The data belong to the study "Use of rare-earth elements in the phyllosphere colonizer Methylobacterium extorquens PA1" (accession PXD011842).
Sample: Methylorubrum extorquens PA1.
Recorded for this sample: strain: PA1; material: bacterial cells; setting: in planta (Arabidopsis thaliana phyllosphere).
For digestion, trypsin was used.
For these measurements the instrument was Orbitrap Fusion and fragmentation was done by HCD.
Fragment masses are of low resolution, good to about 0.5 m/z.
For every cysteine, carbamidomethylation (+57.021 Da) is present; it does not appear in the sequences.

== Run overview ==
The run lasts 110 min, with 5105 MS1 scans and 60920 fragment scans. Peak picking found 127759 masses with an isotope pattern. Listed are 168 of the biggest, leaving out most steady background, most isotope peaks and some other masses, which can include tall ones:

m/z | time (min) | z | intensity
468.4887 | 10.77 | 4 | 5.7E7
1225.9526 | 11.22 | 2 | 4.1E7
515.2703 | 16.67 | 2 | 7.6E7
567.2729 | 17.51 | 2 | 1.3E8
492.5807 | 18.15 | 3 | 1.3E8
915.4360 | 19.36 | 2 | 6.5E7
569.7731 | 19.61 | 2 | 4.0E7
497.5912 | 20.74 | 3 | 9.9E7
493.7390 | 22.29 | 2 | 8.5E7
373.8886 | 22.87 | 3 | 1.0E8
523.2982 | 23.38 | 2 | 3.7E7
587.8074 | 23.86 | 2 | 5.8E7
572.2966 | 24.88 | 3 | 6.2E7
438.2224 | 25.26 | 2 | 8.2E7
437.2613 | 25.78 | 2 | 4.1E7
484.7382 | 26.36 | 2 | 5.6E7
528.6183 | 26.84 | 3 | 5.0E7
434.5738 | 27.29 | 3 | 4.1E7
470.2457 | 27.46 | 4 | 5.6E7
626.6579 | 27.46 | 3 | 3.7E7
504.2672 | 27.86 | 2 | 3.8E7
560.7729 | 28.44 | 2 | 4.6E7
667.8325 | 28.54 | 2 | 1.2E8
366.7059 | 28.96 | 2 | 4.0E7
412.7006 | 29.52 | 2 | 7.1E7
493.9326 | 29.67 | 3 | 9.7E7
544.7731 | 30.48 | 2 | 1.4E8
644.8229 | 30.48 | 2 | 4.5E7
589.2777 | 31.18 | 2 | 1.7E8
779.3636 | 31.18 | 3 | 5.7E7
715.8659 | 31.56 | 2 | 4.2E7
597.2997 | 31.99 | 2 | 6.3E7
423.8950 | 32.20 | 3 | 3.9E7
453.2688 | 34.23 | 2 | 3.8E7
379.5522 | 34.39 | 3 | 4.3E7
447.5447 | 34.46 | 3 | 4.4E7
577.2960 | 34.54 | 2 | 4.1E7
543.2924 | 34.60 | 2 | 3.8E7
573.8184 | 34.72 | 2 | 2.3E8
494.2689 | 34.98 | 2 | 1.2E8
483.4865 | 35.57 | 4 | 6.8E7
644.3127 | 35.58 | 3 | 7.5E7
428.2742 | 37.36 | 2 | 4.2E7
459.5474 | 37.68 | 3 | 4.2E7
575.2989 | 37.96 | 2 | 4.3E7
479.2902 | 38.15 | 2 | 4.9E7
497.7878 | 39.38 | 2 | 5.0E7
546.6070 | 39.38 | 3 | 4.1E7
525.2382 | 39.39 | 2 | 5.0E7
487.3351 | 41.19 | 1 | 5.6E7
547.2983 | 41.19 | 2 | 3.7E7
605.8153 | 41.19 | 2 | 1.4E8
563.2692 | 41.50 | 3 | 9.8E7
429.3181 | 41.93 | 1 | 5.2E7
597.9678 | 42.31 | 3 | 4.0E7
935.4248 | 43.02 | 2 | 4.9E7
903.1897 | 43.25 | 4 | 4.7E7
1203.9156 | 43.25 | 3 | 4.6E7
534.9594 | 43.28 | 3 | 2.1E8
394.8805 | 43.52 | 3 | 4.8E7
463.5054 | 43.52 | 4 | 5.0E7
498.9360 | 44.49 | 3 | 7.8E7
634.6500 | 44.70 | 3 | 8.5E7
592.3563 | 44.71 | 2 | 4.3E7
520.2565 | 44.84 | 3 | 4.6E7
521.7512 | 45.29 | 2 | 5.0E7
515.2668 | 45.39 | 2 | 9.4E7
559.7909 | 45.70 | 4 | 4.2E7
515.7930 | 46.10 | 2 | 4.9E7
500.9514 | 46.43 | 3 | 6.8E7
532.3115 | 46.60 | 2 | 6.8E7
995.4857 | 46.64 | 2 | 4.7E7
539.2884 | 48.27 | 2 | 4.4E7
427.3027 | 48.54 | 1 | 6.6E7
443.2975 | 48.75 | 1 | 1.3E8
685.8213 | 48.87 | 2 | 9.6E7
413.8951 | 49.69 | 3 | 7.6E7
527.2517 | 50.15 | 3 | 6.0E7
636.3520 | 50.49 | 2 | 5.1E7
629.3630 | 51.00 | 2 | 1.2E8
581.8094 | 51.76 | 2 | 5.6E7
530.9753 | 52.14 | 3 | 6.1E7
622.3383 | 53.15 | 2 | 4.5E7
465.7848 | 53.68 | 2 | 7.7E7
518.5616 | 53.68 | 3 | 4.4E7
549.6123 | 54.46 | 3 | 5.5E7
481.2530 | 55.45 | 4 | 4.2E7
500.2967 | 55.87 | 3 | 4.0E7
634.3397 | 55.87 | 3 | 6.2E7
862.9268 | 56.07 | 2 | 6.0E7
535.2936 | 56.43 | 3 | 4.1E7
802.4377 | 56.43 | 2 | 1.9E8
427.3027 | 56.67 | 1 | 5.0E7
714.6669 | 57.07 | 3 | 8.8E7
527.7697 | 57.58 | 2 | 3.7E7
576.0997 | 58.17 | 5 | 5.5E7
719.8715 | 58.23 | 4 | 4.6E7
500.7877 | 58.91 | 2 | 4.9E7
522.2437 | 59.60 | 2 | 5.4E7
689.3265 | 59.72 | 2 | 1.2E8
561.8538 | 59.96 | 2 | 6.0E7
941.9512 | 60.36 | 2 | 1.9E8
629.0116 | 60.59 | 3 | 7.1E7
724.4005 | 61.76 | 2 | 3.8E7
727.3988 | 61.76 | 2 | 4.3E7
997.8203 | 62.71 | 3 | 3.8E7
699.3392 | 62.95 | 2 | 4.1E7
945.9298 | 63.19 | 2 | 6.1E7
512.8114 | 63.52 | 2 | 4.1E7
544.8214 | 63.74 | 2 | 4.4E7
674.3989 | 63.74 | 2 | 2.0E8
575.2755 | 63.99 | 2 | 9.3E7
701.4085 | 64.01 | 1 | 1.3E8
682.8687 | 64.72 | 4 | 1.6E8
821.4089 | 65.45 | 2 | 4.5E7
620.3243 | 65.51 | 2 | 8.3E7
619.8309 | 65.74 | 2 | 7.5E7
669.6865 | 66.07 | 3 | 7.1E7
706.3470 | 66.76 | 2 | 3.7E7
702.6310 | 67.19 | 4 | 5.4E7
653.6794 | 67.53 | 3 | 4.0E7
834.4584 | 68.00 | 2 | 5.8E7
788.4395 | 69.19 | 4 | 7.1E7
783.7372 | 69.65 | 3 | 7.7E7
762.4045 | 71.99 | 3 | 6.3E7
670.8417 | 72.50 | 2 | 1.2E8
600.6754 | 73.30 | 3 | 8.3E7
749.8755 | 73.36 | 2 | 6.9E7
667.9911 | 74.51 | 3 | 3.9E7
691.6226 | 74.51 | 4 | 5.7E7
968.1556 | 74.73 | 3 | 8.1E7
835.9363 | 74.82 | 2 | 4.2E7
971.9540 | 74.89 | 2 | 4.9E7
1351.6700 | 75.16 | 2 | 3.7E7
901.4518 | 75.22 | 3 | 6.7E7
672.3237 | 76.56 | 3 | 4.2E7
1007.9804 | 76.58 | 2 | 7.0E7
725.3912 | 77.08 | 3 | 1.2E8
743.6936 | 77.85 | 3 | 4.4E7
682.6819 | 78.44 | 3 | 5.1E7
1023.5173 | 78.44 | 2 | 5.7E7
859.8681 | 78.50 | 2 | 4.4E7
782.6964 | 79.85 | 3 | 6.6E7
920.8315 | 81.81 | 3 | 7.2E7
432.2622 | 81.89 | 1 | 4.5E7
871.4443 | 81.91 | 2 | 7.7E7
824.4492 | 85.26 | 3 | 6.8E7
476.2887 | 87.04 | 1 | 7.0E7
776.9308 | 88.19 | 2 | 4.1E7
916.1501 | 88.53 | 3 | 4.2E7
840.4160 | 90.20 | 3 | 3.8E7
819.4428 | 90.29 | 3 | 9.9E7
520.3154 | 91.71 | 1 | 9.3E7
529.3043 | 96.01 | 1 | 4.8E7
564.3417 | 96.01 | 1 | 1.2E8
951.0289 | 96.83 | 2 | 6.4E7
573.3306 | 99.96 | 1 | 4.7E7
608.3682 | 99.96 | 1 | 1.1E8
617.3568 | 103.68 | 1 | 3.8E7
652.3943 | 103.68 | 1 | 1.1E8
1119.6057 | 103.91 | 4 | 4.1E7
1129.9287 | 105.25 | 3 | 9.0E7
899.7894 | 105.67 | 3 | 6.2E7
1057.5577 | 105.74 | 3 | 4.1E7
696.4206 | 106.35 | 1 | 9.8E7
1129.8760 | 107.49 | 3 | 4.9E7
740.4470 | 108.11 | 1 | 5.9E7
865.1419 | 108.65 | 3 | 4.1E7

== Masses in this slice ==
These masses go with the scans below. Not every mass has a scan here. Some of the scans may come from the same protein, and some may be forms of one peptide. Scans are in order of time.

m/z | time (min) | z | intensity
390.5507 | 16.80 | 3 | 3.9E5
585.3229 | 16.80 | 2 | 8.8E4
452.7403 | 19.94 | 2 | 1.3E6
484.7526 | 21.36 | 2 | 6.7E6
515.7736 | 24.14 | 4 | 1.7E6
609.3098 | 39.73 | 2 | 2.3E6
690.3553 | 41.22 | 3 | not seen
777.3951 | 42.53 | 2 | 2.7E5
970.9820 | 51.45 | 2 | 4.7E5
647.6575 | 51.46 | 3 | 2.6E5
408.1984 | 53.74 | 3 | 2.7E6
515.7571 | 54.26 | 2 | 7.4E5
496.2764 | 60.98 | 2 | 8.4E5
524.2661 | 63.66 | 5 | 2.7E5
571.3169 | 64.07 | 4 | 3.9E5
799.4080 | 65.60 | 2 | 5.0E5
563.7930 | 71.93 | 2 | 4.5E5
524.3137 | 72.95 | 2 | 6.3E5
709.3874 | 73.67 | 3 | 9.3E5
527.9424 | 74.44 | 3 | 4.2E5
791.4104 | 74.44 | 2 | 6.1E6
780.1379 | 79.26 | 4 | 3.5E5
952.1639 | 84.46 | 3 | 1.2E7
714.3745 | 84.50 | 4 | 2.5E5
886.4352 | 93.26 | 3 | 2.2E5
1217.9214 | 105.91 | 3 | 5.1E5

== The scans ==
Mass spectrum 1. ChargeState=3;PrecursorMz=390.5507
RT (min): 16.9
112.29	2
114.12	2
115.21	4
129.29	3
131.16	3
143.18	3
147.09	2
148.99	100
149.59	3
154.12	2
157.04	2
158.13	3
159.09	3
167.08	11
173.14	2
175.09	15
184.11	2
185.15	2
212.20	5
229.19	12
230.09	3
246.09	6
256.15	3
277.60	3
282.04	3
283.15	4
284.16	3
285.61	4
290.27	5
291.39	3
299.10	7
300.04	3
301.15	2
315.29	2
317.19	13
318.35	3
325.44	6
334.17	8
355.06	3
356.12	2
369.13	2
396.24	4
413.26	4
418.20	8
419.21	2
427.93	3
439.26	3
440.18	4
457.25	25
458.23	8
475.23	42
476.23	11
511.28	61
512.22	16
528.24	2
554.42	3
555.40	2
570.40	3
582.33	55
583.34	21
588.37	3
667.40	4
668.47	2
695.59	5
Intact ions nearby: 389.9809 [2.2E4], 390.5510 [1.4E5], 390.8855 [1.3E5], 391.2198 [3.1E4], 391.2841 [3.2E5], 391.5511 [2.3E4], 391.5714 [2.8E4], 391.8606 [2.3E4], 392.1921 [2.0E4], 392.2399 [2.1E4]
Peptide: AARPDALGTAAR
Chance of being right: 99%
Source protein: Aspartate ammonia-lyase (Aspartase) (aspA, A0A2N9AL84, Methylorubrum extorquens)
Fragment annotation:
ion	m/z
y1	175.09
y2-NH3 or y5-H2O^2	229.19
y2	246.09
y3	317.19
b4	396.24
y4	418.20
y4+i	419.21
y5-H2O	457.25
y5	475.23
y5+i	476.23
b5	511.28
b5+i	512.22
b6	582.33
b6+i	583.34
y6	588.37

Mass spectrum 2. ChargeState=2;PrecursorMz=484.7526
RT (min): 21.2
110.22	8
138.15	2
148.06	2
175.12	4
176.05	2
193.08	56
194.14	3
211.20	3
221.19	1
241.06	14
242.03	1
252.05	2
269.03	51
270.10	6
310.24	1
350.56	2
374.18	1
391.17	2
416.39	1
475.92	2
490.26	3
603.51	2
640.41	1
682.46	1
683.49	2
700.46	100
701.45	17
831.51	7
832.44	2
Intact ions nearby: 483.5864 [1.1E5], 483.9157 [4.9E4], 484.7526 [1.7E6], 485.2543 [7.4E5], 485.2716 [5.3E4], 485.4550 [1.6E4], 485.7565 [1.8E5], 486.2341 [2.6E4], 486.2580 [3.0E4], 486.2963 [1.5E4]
Peptide: HMPLVSER
Chance of being right: 99%
Source protein: Uncharacterized protein (TK0001_3166, A0A2N9AR11, Methylorubrum extorquens)
Fragment annotation:
ion	m/z
y1	175.12
a2	241.06
b2-NH3	252.05
b2	269.03
y6^2	350.56
y3	391.17
y4	490.26
y6	700.46
y6+i	701.45
y7	831.51
y7+i	832.44

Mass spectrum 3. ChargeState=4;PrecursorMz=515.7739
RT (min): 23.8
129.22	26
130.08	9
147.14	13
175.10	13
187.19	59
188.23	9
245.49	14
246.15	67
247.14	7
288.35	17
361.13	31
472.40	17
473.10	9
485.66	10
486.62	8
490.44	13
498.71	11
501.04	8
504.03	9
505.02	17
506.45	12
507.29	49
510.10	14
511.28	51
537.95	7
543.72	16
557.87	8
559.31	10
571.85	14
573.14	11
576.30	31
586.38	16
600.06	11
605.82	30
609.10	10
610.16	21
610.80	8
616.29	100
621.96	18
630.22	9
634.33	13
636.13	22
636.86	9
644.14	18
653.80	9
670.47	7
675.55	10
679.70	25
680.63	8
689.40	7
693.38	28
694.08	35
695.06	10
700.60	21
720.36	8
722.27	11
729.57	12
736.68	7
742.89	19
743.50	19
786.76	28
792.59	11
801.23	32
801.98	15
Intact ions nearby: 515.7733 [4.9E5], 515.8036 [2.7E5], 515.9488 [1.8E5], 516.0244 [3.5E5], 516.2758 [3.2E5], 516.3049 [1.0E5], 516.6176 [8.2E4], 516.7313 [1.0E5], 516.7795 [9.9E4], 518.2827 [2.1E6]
Peptide: SVAERLQGCLRDTDLVAR with an M+1 precursor
Chance of being right: 99%
Source protein: Deubiquitinase (BK022_07850, A0A1S1P8Z6, Methylorubrum extorquens)
Fragment annotation:
ion	m/z
y1	175.10
b2	187.19
y2	246.15
precursor-H2O^4	511.28
b10^2	557.87
y10^2	610.16
b11^2	636.13
b12^2 or y12-H2O^2	693.38
b14^2	801.23

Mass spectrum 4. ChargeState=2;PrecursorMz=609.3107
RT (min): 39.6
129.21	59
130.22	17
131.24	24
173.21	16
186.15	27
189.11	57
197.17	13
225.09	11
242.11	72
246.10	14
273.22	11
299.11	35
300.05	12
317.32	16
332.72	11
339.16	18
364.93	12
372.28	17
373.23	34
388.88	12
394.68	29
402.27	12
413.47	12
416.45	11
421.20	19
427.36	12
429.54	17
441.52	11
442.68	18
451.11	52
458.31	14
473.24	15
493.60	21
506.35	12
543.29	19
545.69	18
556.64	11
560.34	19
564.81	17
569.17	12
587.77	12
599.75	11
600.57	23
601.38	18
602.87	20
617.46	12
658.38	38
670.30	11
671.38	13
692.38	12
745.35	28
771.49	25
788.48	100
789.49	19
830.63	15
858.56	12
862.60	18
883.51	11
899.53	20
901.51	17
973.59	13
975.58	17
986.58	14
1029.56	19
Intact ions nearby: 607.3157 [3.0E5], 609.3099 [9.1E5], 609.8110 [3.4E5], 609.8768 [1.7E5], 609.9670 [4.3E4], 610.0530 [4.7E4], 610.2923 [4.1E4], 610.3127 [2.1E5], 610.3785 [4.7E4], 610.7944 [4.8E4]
Peptide: unidentified

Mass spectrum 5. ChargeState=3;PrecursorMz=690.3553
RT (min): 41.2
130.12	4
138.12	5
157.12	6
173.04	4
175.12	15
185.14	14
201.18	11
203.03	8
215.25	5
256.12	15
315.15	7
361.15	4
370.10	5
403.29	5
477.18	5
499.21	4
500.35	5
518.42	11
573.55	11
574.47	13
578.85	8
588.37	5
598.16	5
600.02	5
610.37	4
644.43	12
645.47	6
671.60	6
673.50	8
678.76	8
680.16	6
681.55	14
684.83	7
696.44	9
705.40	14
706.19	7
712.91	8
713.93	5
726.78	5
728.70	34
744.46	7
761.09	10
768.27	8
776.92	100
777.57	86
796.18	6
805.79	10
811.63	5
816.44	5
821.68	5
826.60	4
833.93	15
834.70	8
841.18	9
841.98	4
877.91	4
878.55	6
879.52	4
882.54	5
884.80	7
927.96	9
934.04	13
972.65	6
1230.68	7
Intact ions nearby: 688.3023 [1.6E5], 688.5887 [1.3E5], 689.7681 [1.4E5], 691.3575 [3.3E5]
Peptide: TTAENPPQEEDLAVATVRK
Chance of being right: 99%
Source protein: Aspartate ammonia-lyase (Aspartase) (aspA, A0A2N9AL84, Methylorubrum extorquens)
Fragment annotation:
ion	m/z
y1-NH3	130.12
a2	175.12
b2-H2O	185.14
b2	203.03
b3-H2O	256.12
b4	403.29
b5-H2O	499.21
y14^3	518.42
y5	574.47
y6	673.50
y12^2	680.16
y13^2	728.70
y7	744.46
y14^2	776.92
y15^2	833.93
y17^2	934.04
y9	972.65
y11	1230.68

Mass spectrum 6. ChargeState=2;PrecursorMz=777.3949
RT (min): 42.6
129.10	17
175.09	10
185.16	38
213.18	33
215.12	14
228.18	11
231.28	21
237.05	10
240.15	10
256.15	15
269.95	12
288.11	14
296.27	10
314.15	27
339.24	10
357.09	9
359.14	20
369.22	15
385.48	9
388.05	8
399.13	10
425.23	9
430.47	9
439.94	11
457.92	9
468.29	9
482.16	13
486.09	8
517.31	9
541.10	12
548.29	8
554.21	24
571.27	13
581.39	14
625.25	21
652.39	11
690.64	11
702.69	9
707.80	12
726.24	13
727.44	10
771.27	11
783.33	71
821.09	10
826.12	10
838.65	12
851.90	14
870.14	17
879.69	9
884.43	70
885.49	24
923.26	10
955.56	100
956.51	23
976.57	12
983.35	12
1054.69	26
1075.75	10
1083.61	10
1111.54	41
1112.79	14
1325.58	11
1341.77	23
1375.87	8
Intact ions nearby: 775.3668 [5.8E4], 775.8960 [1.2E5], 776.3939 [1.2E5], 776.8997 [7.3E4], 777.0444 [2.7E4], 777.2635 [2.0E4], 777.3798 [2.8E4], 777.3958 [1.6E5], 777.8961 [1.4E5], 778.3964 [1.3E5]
Peptide: VLTEGVATGTATYDR
Chance of being right: 99%
Source protein: LPS-assembly lipoprotein (TK0001_4413, A0A2N9AUK3, Methylorubrum extorquens)
Fragment annotation:
ion	m/z
y1	175.09
a2	185.16
b2	213.18
b3-H2O	296.27
b3	314.15
b4-H2O	425.23
b5-H2O	482.16
y4	554.21
a6	571.27
b6-H2O	581.39
y5	625.25
b7-H2O	652.39
y6	726.24
b8	771.27
y7	783.33
y8	884.43
y8+i	885.49
y9	955.56
y9+i	956.51
y10	1054.69
b12-H2O	1083.61
y11	1111.54
y13	1341.77

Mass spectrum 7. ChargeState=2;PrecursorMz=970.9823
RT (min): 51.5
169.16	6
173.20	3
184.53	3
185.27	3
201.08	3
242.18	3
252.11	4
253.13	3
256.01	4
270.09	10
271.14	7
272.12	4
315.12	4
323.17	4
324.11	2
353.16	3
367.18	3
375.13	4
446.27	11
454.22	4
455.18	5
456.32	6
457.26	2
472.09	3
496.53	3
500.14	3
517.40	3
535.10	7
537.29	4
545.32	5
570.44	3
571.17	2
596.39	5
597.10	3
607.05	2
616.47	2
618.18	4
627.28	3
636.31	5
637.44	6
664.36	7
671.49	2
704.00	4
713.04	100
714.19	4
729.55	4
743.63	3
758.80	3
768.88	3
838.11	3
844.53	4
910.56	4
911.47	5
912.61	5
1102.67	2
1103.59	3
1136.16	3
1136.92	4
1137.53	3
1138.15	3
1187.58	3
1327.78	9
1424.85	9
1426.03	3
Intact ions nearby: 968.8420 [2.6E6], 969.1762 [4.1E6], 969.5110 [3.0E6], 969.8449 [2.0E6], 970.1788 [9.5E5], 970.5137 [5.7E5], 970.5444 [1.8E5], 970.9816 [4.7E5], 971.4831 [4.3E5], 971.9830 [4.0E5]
Relative to scan 5, this peptide measures about 128.09 Da lighter. Moved by the same mass: scan 5's y5 to 446.27 (y4 here), y6 to 545.32 (y5 here), y7 to 616.47 (y6 here), y9 to 844.53 (y8 here), y11 to 1102.67 (y10 here).
Peptide: TTAENPPQEEDLAVATVR
Chance of being right: 99%
Source protein: Aspartate ammonia-lyase (Aspartase) (aspA, A0A2N9AL84, Methylorubrum extorquens)
Fragment annotation:
ion	m/z
b2-H2O	185.27
y4	446.27
b5-NH3	500.14
b5	517.40
y5	545.32
b6-H2O	596.39
y6	616.47
y13^2	713.04
y7	729.55
y8	844.53
y10	1102.67
y12	1327.78
y13	1424.85
y13+i	1426.03

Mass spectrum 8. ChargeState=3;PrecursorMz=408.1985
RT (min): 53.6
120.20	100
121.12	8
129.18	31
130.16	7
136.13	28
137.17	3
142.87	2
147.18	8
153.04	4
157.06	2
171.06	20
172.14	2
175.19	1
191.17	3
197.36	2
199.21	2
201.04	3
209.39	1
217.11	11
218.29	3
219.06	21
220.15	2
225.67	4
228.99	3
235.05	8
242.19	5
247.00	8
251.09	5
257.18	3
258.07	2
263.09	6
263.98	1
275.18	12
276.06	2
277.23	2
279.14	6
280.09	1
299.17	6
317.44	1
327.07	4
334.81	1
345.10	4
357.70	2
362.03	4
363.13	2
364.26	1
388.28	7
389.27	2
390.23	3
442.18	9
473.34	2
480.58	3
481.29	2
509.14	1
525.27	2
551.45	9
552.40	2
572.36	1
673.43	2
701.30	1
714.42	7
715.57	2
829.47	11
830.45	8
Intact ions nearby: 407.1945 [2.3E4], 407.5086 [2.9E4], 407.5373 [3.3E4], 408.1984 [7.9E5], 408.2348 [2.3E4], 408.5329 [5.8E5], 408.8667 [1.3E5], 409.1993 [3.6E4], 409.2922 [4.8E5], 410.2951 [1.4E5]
Peptide: FDMDYYLKK
Chance of being right: 99%
Source protein: Uncharacterized protein (TK0001_3166, A0A2N9AR11, Methylorubrum extorquens)
Fragment annotation:
ion	m/z
immonium F	120.20
y1-H2O	129.18
immonium Y	136.13
y1	147.18
a2	235.05
y2-H2O	257.18
b2	263.09
y2	275.18
y5^2	357.70
y3	388.28
y3+i	389.27
b4	509.14
y4	551.45
y4+i	552.40
y5	714.42
y5+i	715.57
y6	829.47

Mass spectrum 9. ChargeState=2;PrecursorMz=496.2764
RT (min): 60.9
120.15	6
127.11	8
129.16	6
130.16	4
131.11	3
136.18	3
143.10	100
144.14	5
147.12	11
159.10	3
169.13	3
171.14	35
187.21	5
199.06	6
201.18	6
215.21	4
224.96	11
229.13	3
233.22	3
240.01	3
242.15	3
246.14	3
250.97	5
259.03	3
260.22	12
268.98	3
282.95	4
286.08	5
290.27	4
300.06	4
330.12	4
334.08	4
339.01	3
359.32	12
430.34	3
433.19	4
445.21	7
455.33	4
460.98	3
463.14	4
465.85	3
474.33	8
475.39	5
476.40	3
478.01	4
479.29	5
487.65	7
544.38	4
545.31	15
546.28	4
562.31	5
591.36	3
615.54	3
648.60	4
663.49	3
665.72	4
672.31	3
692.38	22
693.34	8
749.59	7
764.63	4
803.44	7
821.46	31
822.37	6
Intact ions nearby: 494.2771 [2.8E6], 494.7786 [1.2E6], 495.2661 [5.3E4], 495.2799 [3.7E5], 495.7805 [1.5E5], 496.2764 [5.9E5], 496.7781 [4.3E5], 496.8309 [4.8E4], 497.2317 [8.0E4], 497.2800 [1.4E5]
Peptide: AVEFADVLK
Chance of being right: 99%
Source protein: Aspartate ammonia-lyase (Aspartase) (aspA, A0A2N9AL84, Methylorubrum extorquens)
Fragment annotation:
ion	m/z
immonium F	120.15
y1-H2O	129.16
a2	143.10
y1	147.12
b2	171.14
y2	260.22
y3	359.32
y4	474.33
y5	545.31
y5+i	546.28
y6	692.38
y6+i	693.34
y7-H2O	803.44
y7	821.46
y7+i	822.37

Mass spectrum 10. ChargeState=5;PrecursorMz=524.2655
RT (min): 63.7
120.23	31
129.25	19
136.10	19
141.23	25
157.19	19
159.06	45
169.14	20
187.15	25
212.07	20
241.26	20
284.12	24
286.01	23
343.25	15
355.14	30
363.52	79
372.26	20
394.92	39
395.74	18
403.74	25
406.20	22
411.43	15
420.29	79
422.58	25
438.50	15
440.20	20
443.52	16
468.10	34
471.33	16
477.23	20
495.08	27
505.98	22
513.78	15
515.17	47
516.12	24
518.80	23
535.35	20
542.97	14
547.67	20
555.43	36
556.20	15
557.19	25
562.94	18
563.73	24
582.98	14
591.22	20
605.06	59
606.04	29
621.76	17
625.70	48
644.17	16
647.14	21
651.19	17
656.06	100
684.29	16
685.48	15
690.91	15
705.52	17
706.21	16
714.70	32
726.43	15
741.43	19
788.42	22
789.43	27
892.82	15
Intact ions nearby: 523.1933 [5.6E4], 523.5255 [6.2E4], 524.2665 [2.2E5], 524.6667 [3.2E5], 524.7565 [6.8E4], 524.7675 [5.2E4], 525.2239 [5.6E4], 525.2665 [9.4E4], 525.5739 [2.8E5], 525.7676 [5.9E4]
Peptide: TRSEHDLLGDGEVPADALWGIHTK
Chance of being right: 95%
Source protein: Aspartate ammonia-lyase (Aspartase) (aspA, A0A2N9AL84, Methylorubrum extorquens)
Fragment annotation:
ion	m/z
immonium W	159.06
b6^2	363.52
b7^2	420.29
y5	555.43
b10^2	562.94
y11^2	605.06
b12^2	656.06
b13^2	705.52
b6	726.43
y6	741.43
b15^2	789.43

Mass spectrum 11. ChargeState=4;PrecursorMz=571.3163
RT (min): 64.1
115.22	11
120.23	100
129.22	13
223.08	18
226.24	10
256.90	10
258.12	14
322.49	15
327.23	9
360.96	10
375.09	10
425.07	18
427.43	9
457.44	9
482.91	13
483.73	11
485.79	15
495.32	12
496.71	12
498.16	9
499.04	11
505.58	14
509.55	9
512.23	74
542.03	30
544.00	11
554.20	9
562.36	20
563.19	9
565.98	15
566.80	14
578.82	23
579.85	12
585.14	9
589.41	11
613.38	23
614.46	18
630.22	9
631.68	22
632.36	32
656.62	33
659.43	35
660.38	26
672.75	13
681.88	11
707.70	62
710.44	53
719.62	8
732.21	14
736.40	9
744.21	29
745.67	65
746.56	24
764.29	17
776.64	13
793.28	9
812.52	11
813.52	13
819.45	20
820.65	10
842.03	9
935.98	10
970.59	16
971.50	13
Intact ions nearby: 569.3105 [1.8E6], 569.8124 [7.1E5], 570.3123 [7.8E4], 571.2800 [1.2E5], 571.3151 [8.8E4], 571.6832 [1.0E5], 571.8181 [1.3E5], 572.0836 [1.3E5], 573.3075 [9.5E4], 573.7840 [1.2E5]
Peptide: RAVANFPITGVSVGHYPELVR
Chance of being right: 99%
Source protein: Aspartate ammonia-lyase (Aspartase) (aspA, A0A2N9AL84, Methylorubrum extorquens)
Fragment annotation:
ion	m/z
immonium F	120.23
b5^2	256.90
b3	327.23
y7^2	457.44
b9^2 or y8^2	485.79
b5-NH3	495.32
b5	512.23
y15^3	542.03
y10^2	578.82
y5	613.38
y12^2 or b13^2	656.62
b6	659.43
y13^2	707.70
y14^2	764.29
y15^2	812.52
y8 or b9	970.59

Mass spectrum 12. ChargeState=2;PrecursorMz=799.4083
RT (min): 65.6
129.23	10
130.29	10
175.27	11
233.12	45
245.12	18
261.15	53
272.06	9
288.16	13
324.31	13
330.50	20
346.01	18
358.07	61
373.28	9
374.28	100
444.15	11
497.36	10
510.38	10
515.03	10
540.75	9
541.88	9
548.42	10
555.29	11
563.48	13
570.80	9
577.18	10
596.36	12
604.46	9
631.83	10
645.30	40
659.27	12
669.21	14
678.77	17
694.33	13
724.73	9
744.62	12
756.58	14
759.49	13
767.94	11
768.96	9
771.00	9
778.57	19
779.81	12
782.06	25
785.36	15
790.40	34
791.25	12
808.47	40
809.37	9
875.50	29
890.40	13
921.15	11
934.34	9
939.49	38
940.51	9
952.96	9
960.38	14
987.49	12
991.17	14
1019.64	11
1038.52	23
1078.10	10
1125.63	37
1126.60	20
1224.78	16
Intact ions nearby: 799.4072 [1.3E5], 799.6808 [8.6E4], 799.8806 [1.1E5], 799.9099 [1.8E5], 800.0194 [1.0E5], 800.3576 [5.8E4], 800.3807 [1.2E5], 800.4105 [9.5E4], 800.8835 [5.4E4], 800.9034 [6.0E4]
Peptide: M[Oxidation]ILVSVMYPSGAGTR
Chance of being right: 99%
Source protein: Uncharacterized protein (TK0001_3166, A0A2N9AR11, Methylorubrum extorquens)
Fragment annotation:
ion	m/z
y1	175.27
a2	233.12
b2	261.15
b3	374.28
y6	548.42
y11^2	563.48
y7	645.30
y8	808.47
y8+i	809.37
y9	939.49
y9+i	940.51
y10	1038.52
y11	1125.63
y11+i	1126.60
y12	1224.78

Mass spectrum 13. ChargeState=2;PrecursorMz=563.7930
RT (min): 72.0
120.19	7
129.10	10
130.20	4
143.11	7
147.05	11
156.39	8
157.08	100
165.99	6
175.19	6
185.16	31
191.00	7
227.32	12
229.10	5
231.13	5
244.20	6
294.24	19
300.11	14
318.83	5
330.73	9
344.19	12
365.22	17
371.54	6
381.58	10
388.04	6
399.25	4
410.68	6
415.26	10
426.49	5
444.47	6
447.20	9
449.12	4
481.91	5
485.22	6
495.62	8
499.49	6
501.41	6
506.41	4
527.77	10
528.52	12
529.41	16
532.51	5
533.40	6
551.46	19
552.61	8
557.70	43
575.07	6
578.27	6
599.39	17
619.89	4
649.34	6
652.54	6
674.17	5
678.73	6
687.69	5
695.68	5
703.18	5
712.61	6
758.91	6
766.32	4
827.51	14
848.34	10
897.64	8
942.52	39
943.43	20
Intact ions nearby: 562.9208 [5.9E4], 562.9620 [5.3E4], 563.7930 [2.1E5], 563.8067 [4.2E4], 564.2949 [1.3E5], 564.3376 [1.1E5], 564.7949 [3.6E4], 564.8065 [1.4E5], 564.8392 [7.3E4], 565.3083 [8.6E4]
Peptide: ALDDLAYAFK
Chance of being right: 99%
Source protein: Aspartate ammonia-lyase (Aspartase) (aspA, A0A2N9AL84, Methylorubrum extorquens)
Fragment annotation:
ion	m/z
immonium F	120.19
y1-H2O	129.10
y1	147.05
a2	157.08
b2	185.16
y2	294.24
b3 or y5^2	300.11
y3	365.22
b4	415.26
y5 or b6	599.39
y6	712.61
y7	827.51
y8	942.52
y8+i	943.43

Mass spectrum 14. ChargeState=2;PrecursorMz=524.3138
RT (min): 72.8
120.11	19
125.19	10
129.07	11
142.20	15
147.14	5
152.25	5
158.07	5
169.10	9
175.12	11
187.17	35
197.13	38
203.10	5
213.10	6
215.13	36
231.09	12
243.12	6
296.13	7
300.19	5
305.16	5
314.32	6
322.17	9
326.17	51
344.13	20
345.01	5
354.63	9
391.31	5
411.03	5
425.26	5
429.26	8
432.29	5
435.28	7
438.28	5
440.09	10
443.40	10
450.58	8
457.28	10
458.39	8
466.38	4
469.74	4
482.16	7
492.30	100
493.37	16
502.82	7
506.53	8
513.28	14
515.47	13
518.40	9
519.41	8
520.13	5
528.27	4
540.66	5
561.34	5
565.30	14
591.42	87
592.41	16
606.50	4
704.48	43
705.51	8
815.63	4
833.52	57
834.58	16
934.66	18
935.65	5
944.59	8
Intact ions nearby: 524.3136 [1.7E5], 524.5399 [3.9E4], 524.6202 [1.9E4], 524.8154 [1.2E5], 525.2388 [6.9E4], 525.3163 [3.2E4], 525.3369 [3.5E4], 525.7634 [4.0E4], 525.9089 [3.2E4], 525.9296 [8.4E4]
Peptide: LTEIVGLFR
Chance of being right: 99%
Source protein: Aspartate ammonia-lyase (Aspartase) (aspA, A0A2N9AL84, Methylorubrum extorquens)
Fragment annotation:
ion	m/z
immonium F	120.11
y1-NH3	158.07
y1	175.12
a2	187.17
b2-H2O	197.13
b2	215.13
y2-NH3	305.16
y2	322.17
b3-H2O	326.17
b3	344.13
a4	429.26
y3	435.28
b4	457.28
y4	492.30
y4+i	493.37
precursor-H2O^2	515.47
y5	591.42
y5+i	592.41
y6	704.48
y6+i	705.51
y7	833.52
y7+i	834.58
y8	934.66
y8+i	935.65

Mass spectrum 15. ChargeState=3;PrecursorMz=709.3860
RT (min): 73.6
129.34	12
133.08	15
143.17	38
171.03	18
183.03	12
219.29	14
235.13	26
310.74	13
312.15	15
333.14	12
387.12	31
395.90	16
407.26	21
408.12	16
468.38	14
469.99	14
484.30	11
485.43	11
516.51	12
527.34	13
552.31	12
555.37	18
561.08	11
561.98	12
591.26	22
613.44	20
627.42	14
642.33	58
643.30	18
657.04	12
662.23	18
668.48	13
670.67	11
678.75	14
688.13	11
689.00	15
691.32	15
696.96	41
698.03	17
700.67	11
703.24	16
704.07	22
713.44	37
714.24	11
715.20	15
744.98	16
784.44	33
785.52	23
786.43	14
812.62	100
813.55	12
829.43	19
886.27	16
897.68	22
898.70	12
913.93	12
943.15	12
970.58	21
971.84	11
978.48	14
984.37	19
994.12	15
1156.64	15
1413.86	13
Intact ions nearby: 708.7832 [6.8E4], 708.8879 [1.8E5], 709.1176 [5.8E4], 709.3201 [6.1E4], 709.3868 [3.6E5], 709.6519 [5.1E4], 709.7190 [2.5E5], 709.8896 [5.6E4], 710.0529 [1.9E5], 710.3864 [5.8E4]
Relative to scan 11, the neutral mass is about 156.10 Da lighter. Recurring here: that scan's y5 and y15^2. Moved by the same mass: that scan's b3 to 171.03 (b2 here).
Peptide: AVANFPITGVSVGHYPELVR
Chance of being right: 99%
Source protein: Aspartate ammonia-lyase (Aspartase) (aspA, A0A2N9AL84, Methylorubrum extorquens)
Fragment annotation:
ion	m/z
a2	143.17
b2	171.03
y3	387.12
y16^3	591.26
y5	613.44
y12^2	657.04
b7	713.44
b7+i	714.24
y15^2	812.62
y16^2	886.27
y17^2	943.15
y8 or b10	970.58
y18^2	978.48
y10 or b12	1156.64
y13	1413.86

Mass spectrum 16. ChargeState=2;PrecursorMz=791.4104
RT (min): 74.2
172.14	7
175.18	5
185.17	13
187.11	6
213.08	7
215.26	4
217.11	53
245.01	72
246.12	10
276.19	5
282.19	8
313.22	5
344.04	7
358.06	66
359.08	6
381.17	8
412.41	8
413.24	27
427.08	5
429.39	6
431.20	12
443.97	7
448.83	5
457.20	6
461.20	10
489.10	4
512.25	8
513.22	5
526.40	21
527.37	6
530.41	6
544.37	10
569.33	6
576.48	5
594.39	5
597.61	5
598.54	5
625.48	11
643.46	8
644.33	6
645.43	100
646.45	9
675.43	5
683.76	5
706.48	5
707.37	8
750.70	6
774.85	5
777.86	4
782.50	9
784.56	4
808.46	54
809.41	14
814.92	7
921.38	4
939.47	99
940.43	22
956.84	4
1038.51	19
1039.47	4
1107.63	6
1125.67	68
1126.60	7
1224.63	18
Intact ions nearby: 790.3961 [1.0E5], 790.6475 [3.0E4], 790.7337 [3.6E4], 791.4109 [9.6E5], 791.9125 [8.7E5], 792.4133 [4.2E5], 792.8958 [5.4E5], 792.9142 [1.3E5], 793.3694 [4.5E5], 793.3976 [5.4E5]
Compared with scan 12, the neutral mass is about 16.00 Da lighter. Recurring here: that scan's y1, y7, y8, y9, y10, y11 and y12. Moved by the same mass: that scan's b2 to 245.01, b3 to 358.06.
Peptide: MILVSVMYPSGAGTR
Chance of being right: 99%
Source protein: Uncharacterized protein (TK0001_3166, A0A2N9AR11, Methylorubrum extorquens)
Fragment annotation:
ion	m/z
y1	175.18
a2	217.11
b2	245.01
y2	276.19
b3	358.06
b3+i	359.08
a4	429.39
b4	457.20
y5	461.20
b5-H2O	526.40
b5	544.37
b6-H2O	625.48
b6	643.46
y7	645.43
y7+i	646.45
precursor-H2O^2	782.50
y8	808.46
y8+i	809.41
y9-H2O	921.38
y9	939.47
y9+i	940.43
y10	1038.51
y10+i	1039.47
y11-H2O	1107.63
y11	1125.67
y11+i	1126.60
y12	1224.63

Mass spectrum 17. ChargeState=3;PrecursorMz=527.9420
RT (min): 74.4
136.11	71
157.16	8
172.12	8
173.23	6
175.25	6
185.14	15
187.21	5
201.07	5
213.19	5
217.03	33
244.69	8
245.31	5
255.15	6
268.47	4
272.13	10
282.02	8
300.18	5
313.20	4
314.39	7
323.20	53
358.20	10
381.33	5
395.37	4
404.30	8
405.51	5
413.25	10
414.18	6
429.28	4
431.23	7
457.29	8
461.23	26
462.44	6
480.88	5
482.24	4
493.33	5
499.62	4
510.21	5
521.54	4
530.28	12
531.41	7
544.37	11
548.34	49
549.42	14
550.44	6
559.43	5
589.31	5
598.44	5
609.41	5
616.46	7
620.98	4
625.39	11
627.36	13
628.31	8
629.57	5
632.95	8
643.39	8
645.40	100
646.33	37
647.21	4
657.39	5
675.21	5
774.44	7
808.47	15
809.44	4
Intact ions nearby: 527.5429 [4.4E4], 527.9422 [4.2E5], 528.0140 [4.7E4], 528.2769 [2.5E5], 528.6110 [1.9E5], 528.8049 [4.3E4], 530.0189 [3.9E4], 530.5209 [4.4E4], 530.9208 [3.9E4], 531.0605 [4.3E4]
Same neutral mass as scan 16, in a different charge state and at about the same time. Shared peaks include that scan's b3, b4, b5, b6, y1, y5, y7 and y8.
Peptide: MILVSVMYPSGAGTR
Chance of being right: 99%
Source protein: Uncharacterized protein (TK0001_3166, A0A2N9AR11, Methylorubrum extorquens)
Fragment annotation:
ion	m/z
immonium Y	136.11
y1-H2O	157.16
y1	175.25
b2	245.31
y7^2	323.20
b3	358.20
y4	404.30
b4	457.29
y5	461.23
y6-H2O	530.28
b5	544.37
y6	548.34
y6+i	549.42
b12^2 or b6-H2O	625.39
y7-H2O	627.36
b6	643.39
y7	645.40
y7+i	646.33
b7	774.44
y8	808.47
y8+i	809.44

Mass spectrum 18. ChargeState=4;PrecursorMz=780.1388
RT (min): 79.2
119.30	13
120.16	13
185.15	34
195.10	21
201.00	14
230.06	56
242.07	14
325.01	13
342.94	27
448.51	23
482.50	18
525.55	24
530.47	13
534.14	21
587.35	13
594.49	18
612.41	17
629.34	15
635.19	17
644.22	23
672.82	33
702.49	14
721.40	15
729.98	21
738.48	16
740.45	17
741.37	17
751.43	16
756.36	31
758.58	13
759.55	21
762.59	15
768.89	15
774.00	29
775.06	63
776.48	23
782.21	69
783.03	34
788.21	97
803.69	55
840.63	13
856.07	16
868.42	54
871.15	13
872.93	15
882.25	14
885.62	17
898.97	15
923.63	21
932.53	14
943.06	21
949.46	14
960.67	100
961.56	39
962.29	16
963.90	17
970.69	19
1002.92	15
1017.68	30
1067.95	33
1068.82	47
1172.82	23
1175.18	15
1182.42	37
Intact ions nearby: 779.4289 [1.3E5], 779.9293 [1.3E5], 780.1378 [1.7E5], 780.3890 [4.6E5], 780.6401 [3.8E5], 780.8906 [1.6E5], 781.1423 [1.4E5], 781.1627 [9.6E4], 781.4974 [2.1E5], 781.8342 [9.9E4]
Peptide: TQLQDAVPMTLGQEFDGFHATIKEDVAR
Chance of being right: 90%
Source protein: Aspartate ammonia-lyase (Aspartase) (aspA, A0A2N9AL84, Methylorubrum extorquens)
Fragment annotation:
ion	m/z
b2	230.06
y13^2	729.98
b7	756.36
y21^3	788.21
y14^2	803.69
y15^2	868.42
y17^2	960.67
y19^2	1067.95

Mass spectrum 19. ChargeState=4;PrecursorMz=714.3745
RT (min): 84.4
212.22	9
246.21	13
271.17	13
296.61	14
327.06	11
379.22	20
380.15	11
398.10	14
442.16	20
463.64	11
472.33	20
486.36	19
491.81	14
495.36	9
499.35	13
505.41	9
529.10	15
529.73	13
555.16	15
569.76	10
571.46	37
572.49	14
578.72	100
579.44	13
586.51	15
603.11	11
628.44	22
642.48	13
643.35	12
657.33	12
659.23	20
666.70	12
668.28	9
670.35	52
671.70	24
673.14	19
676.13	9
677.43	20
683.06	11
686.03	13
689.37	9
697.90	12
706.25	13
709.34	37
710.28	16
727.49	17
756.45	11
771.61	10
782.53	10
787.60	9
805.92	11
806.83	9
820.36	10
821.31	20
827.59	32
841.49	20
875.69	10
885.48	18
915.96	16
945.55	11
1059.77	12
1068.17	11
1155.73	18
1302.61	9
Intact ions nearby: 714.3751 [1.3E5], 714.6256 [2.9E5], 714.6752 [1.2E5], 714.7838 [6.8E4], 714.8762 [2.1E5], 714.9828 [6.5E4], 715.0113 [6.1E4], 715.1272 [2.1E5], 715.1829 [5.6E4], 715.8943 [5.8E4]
Peptide: GLHDYTVVTGTGTPDGGAPPYQVVALLR
Chance of being right: 90%
Source protein: Uncharacterized protein (TK0001_3166, A0A2N9AR11, Methylorubrum extorquens)
Fragment annotation:
ion	m/z
b4^2	212.22
y2-NH3	271.17
y4	472.33
y5	571.46
y5+i	572.49
y10^2	578.72
y12^2	642.48
y6	670.35
b17-H2O^2	805.92
y16^2	827.59
b18-H2O^2	841.49
b8	885.48
y10	1155.73
b13	1302.61

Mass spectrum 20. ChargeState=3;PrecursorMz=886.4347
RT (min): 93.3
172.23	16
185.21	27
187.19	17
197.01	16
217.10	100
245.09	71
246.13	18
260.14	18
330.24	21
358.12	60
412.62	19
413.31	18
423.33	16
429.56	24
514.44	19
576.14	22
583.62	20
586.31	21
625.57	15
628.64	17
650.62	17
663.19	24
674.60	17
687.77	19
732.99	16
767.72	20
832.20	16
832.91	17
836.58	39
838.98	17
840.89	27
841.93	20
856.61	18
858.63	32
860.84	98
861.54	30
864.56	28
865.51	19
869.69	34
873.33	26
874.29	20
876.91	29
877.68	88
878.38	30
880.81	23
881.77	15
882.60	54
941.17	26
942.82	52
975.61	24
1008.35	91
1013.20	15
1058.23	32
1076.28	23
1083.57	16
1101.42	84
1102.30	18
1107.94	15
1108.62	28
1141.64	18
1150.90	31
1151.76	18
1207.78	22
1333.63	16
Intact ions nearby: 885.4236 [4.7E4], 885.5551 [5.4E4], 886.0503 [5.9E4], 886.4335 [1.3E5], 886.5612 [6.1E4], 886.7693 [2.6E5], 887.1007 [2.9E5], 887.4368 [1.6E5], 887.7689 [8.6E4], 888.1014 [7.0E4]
Compared with scan 17, the neutral mass is about 1075.48 Da heavier. The peaks in common include scan 17's b2 and b3. Shifted by that mass, divided by the ion's charge: scan 17's y7^2 to 860.84 (y15^2 here).
Peptide: MILVSVMYPSGAGTRFDMDYYLK
Chance of being right: 99%
Source protein: Uncharacterized protein (TK0001_3166, A0A2N9AR11, Methylorubrum extorquens)
Fragment annotation:
ion	m/z
a2	217.10
b2	245.09
y2	260.14
a3	330.24
b3	358.12
y3	423.33
y4	586.31
b12^2	625.57
y20^3	767.72
y6	832.20
y15^2	860.84
precursor-H2O^3	880.81
y16^2	942.82
y17^2	1008.35
y19^2	1101.42
y20-H2O^2	1141.64
y20^2	1150.90
y10-H2O	1333.63

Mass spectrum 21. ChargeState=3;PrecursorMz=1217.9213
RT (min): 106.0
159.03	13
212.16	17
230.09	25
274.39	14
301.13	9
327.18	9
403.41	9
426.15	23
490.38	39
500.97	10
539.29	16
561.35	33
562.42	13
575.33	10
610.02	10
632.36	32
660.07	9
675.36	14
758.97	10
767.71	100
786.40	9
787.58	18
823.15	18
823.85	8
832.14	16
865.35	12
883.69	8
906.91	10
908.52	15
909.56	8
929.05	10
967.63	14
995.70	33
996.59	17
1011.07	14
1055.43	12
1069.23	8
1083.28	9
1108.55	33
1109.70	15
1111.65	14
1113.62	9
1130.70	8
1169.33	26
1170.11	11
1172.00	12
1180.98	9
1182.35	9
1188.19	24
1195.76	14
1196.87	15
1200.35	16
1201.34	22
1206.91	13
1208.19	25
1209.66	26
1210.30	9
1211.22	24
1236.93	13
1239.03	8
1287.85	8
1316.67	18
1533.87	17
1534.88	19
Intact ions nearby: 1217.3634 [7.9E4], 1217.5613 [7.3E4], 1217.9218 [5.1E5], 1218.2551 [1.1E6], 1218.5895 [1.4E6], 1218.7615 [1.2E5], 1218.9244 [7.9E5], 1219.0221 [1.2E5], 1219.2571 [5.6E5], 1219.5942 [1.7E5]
Peptide: SAAAADGPEIFGDIPNFTDTQPTVQLSEFAASEVR
Chance of being right: 90%
Source protein: Uncharacterized protein (TK0001_3166, A0A2N9AR11, Methylorubrum extorquens)
Fragment annotation:
ion	m/z
b2	159.03
b3-H2O	212.16
b3	230.09
y2	274.39
b4	301.13
y3	403.41
y4	490.38
y5	561.35
y5+i	562.42
y6	632.36
y14^2	767.71
b10-H2O	865.35
y8	908.52
y8+i	909.56
y9	995.70
y9+i	996.59
y10	1108.55
y10+i	1109.70
y21^2	1169.33
a14	1287.85
y14	1533.87
y14+i	1534.88

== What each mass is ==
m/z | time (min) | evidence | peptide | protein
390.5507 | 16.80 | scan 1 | AARPDALGTAAR | aspA
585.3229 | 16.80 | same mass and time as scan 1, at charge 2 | AARPDALGTAAR | aspA
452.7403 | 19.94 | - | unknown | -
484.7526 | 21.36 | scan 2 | HMPLVSER | Uncharacterized protein (A0A2N9AR11)
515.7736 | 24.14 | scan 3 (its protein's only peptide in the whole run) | SVAERLQGCLRDTDLVAR with an M+1 precursor | Deubiquitinase (A0A1S1P8Z6) (rests on one peptide)
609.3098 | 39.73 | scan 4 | unknown | -
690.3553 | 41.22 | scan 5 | TTAENPPQEEDLAVATVRK | aspA
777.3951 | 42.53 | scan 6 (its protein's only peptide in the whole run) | VLTEGVATGTATYDR | LPS-assembly lipoprotein (A0A2N9AUK3) (rests on one peptide)
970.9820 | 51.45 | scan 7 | TTAENPPQEEDLAVATVR | aspA
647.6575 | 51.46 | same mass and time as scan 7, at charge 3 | TTAENPPQEEDLAVATVR | aspA
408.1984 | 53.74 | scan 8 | FDMDYYLKK | Uncharacterized protein (A0A2N9AR11)
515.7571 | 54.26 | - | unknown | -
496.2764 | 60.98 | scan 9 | AVEFADVLK | aspA
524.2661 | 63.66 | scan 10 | TRSEHDLLGDGEVPADALWGIHTK | aspA
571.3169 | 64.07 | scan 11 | RAVANFPITGVSVGHYPELVR | aspA
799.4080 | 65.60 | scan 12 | M[Oxidation]ILVSVMYPSGAGTR | Uncharacterized protein (A0A2N9AR11)
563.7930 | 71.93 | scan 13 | ALDDLAYAFK | aspA
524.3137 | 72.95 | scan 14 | LTEIVGLFR | aspA
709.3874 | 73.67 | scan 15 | AVANFPITGVSVGHYPELVR | aspA
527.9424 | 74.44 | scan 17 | MILVSVMYPSGAGTR | Uncharacterized protein (A0A2N9AR11)
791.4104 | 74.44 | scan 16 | MILVSVMYPSGAGTR | Uncharacterized protein (A0A2N9AR11)
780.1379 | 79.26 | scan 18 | TQLQDAVPMTLGQEFDGFHATIKEDVAR | aspA
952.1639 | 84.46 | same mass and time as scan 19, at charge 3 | GLHDYTVVTGTGTPDGGAPPYQVVALLR | Uncharacterized protein (A0A2N9AR11)
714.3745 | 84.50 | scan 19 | GLHDYTVVTGTGTPDGGAPPYQVVALLR | Uncharacterized protein (A0A2N9AR11)
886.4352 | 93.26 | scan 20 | MILVSVMYPSGAGTRFDMDYYLK | Uncharacterized protein (A0A2N9AR11)
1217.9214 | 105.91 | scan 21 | SAAAADGPEIFGDIPNFTDTQPTVQLSEFAASEVR | Uncharacterized protein (A0A2N9AR11)

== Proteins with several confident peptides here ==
- Scans 1, 5, 7, 9, 10, 11, 13, 14, 15 and 18: 10 peptides of Aspartate ammonia-lyase (Aspartase) (aspA, A0A2N9AL84, Methylorubrum extorquens). These scans cover residues 67-97, 105-149, 266-275, 278-286 and 290-326 of its 575 residues.
- Scans 2, 8, 12, 16, 17, 19, 20 and 21: 6 peptides of Uncharacterized protein (TK0001_3166, A0A2N9AR11, Methylorubrum extorquens). These scans cover residues 1-32, 37-64 and 73-107 of its 108 residues.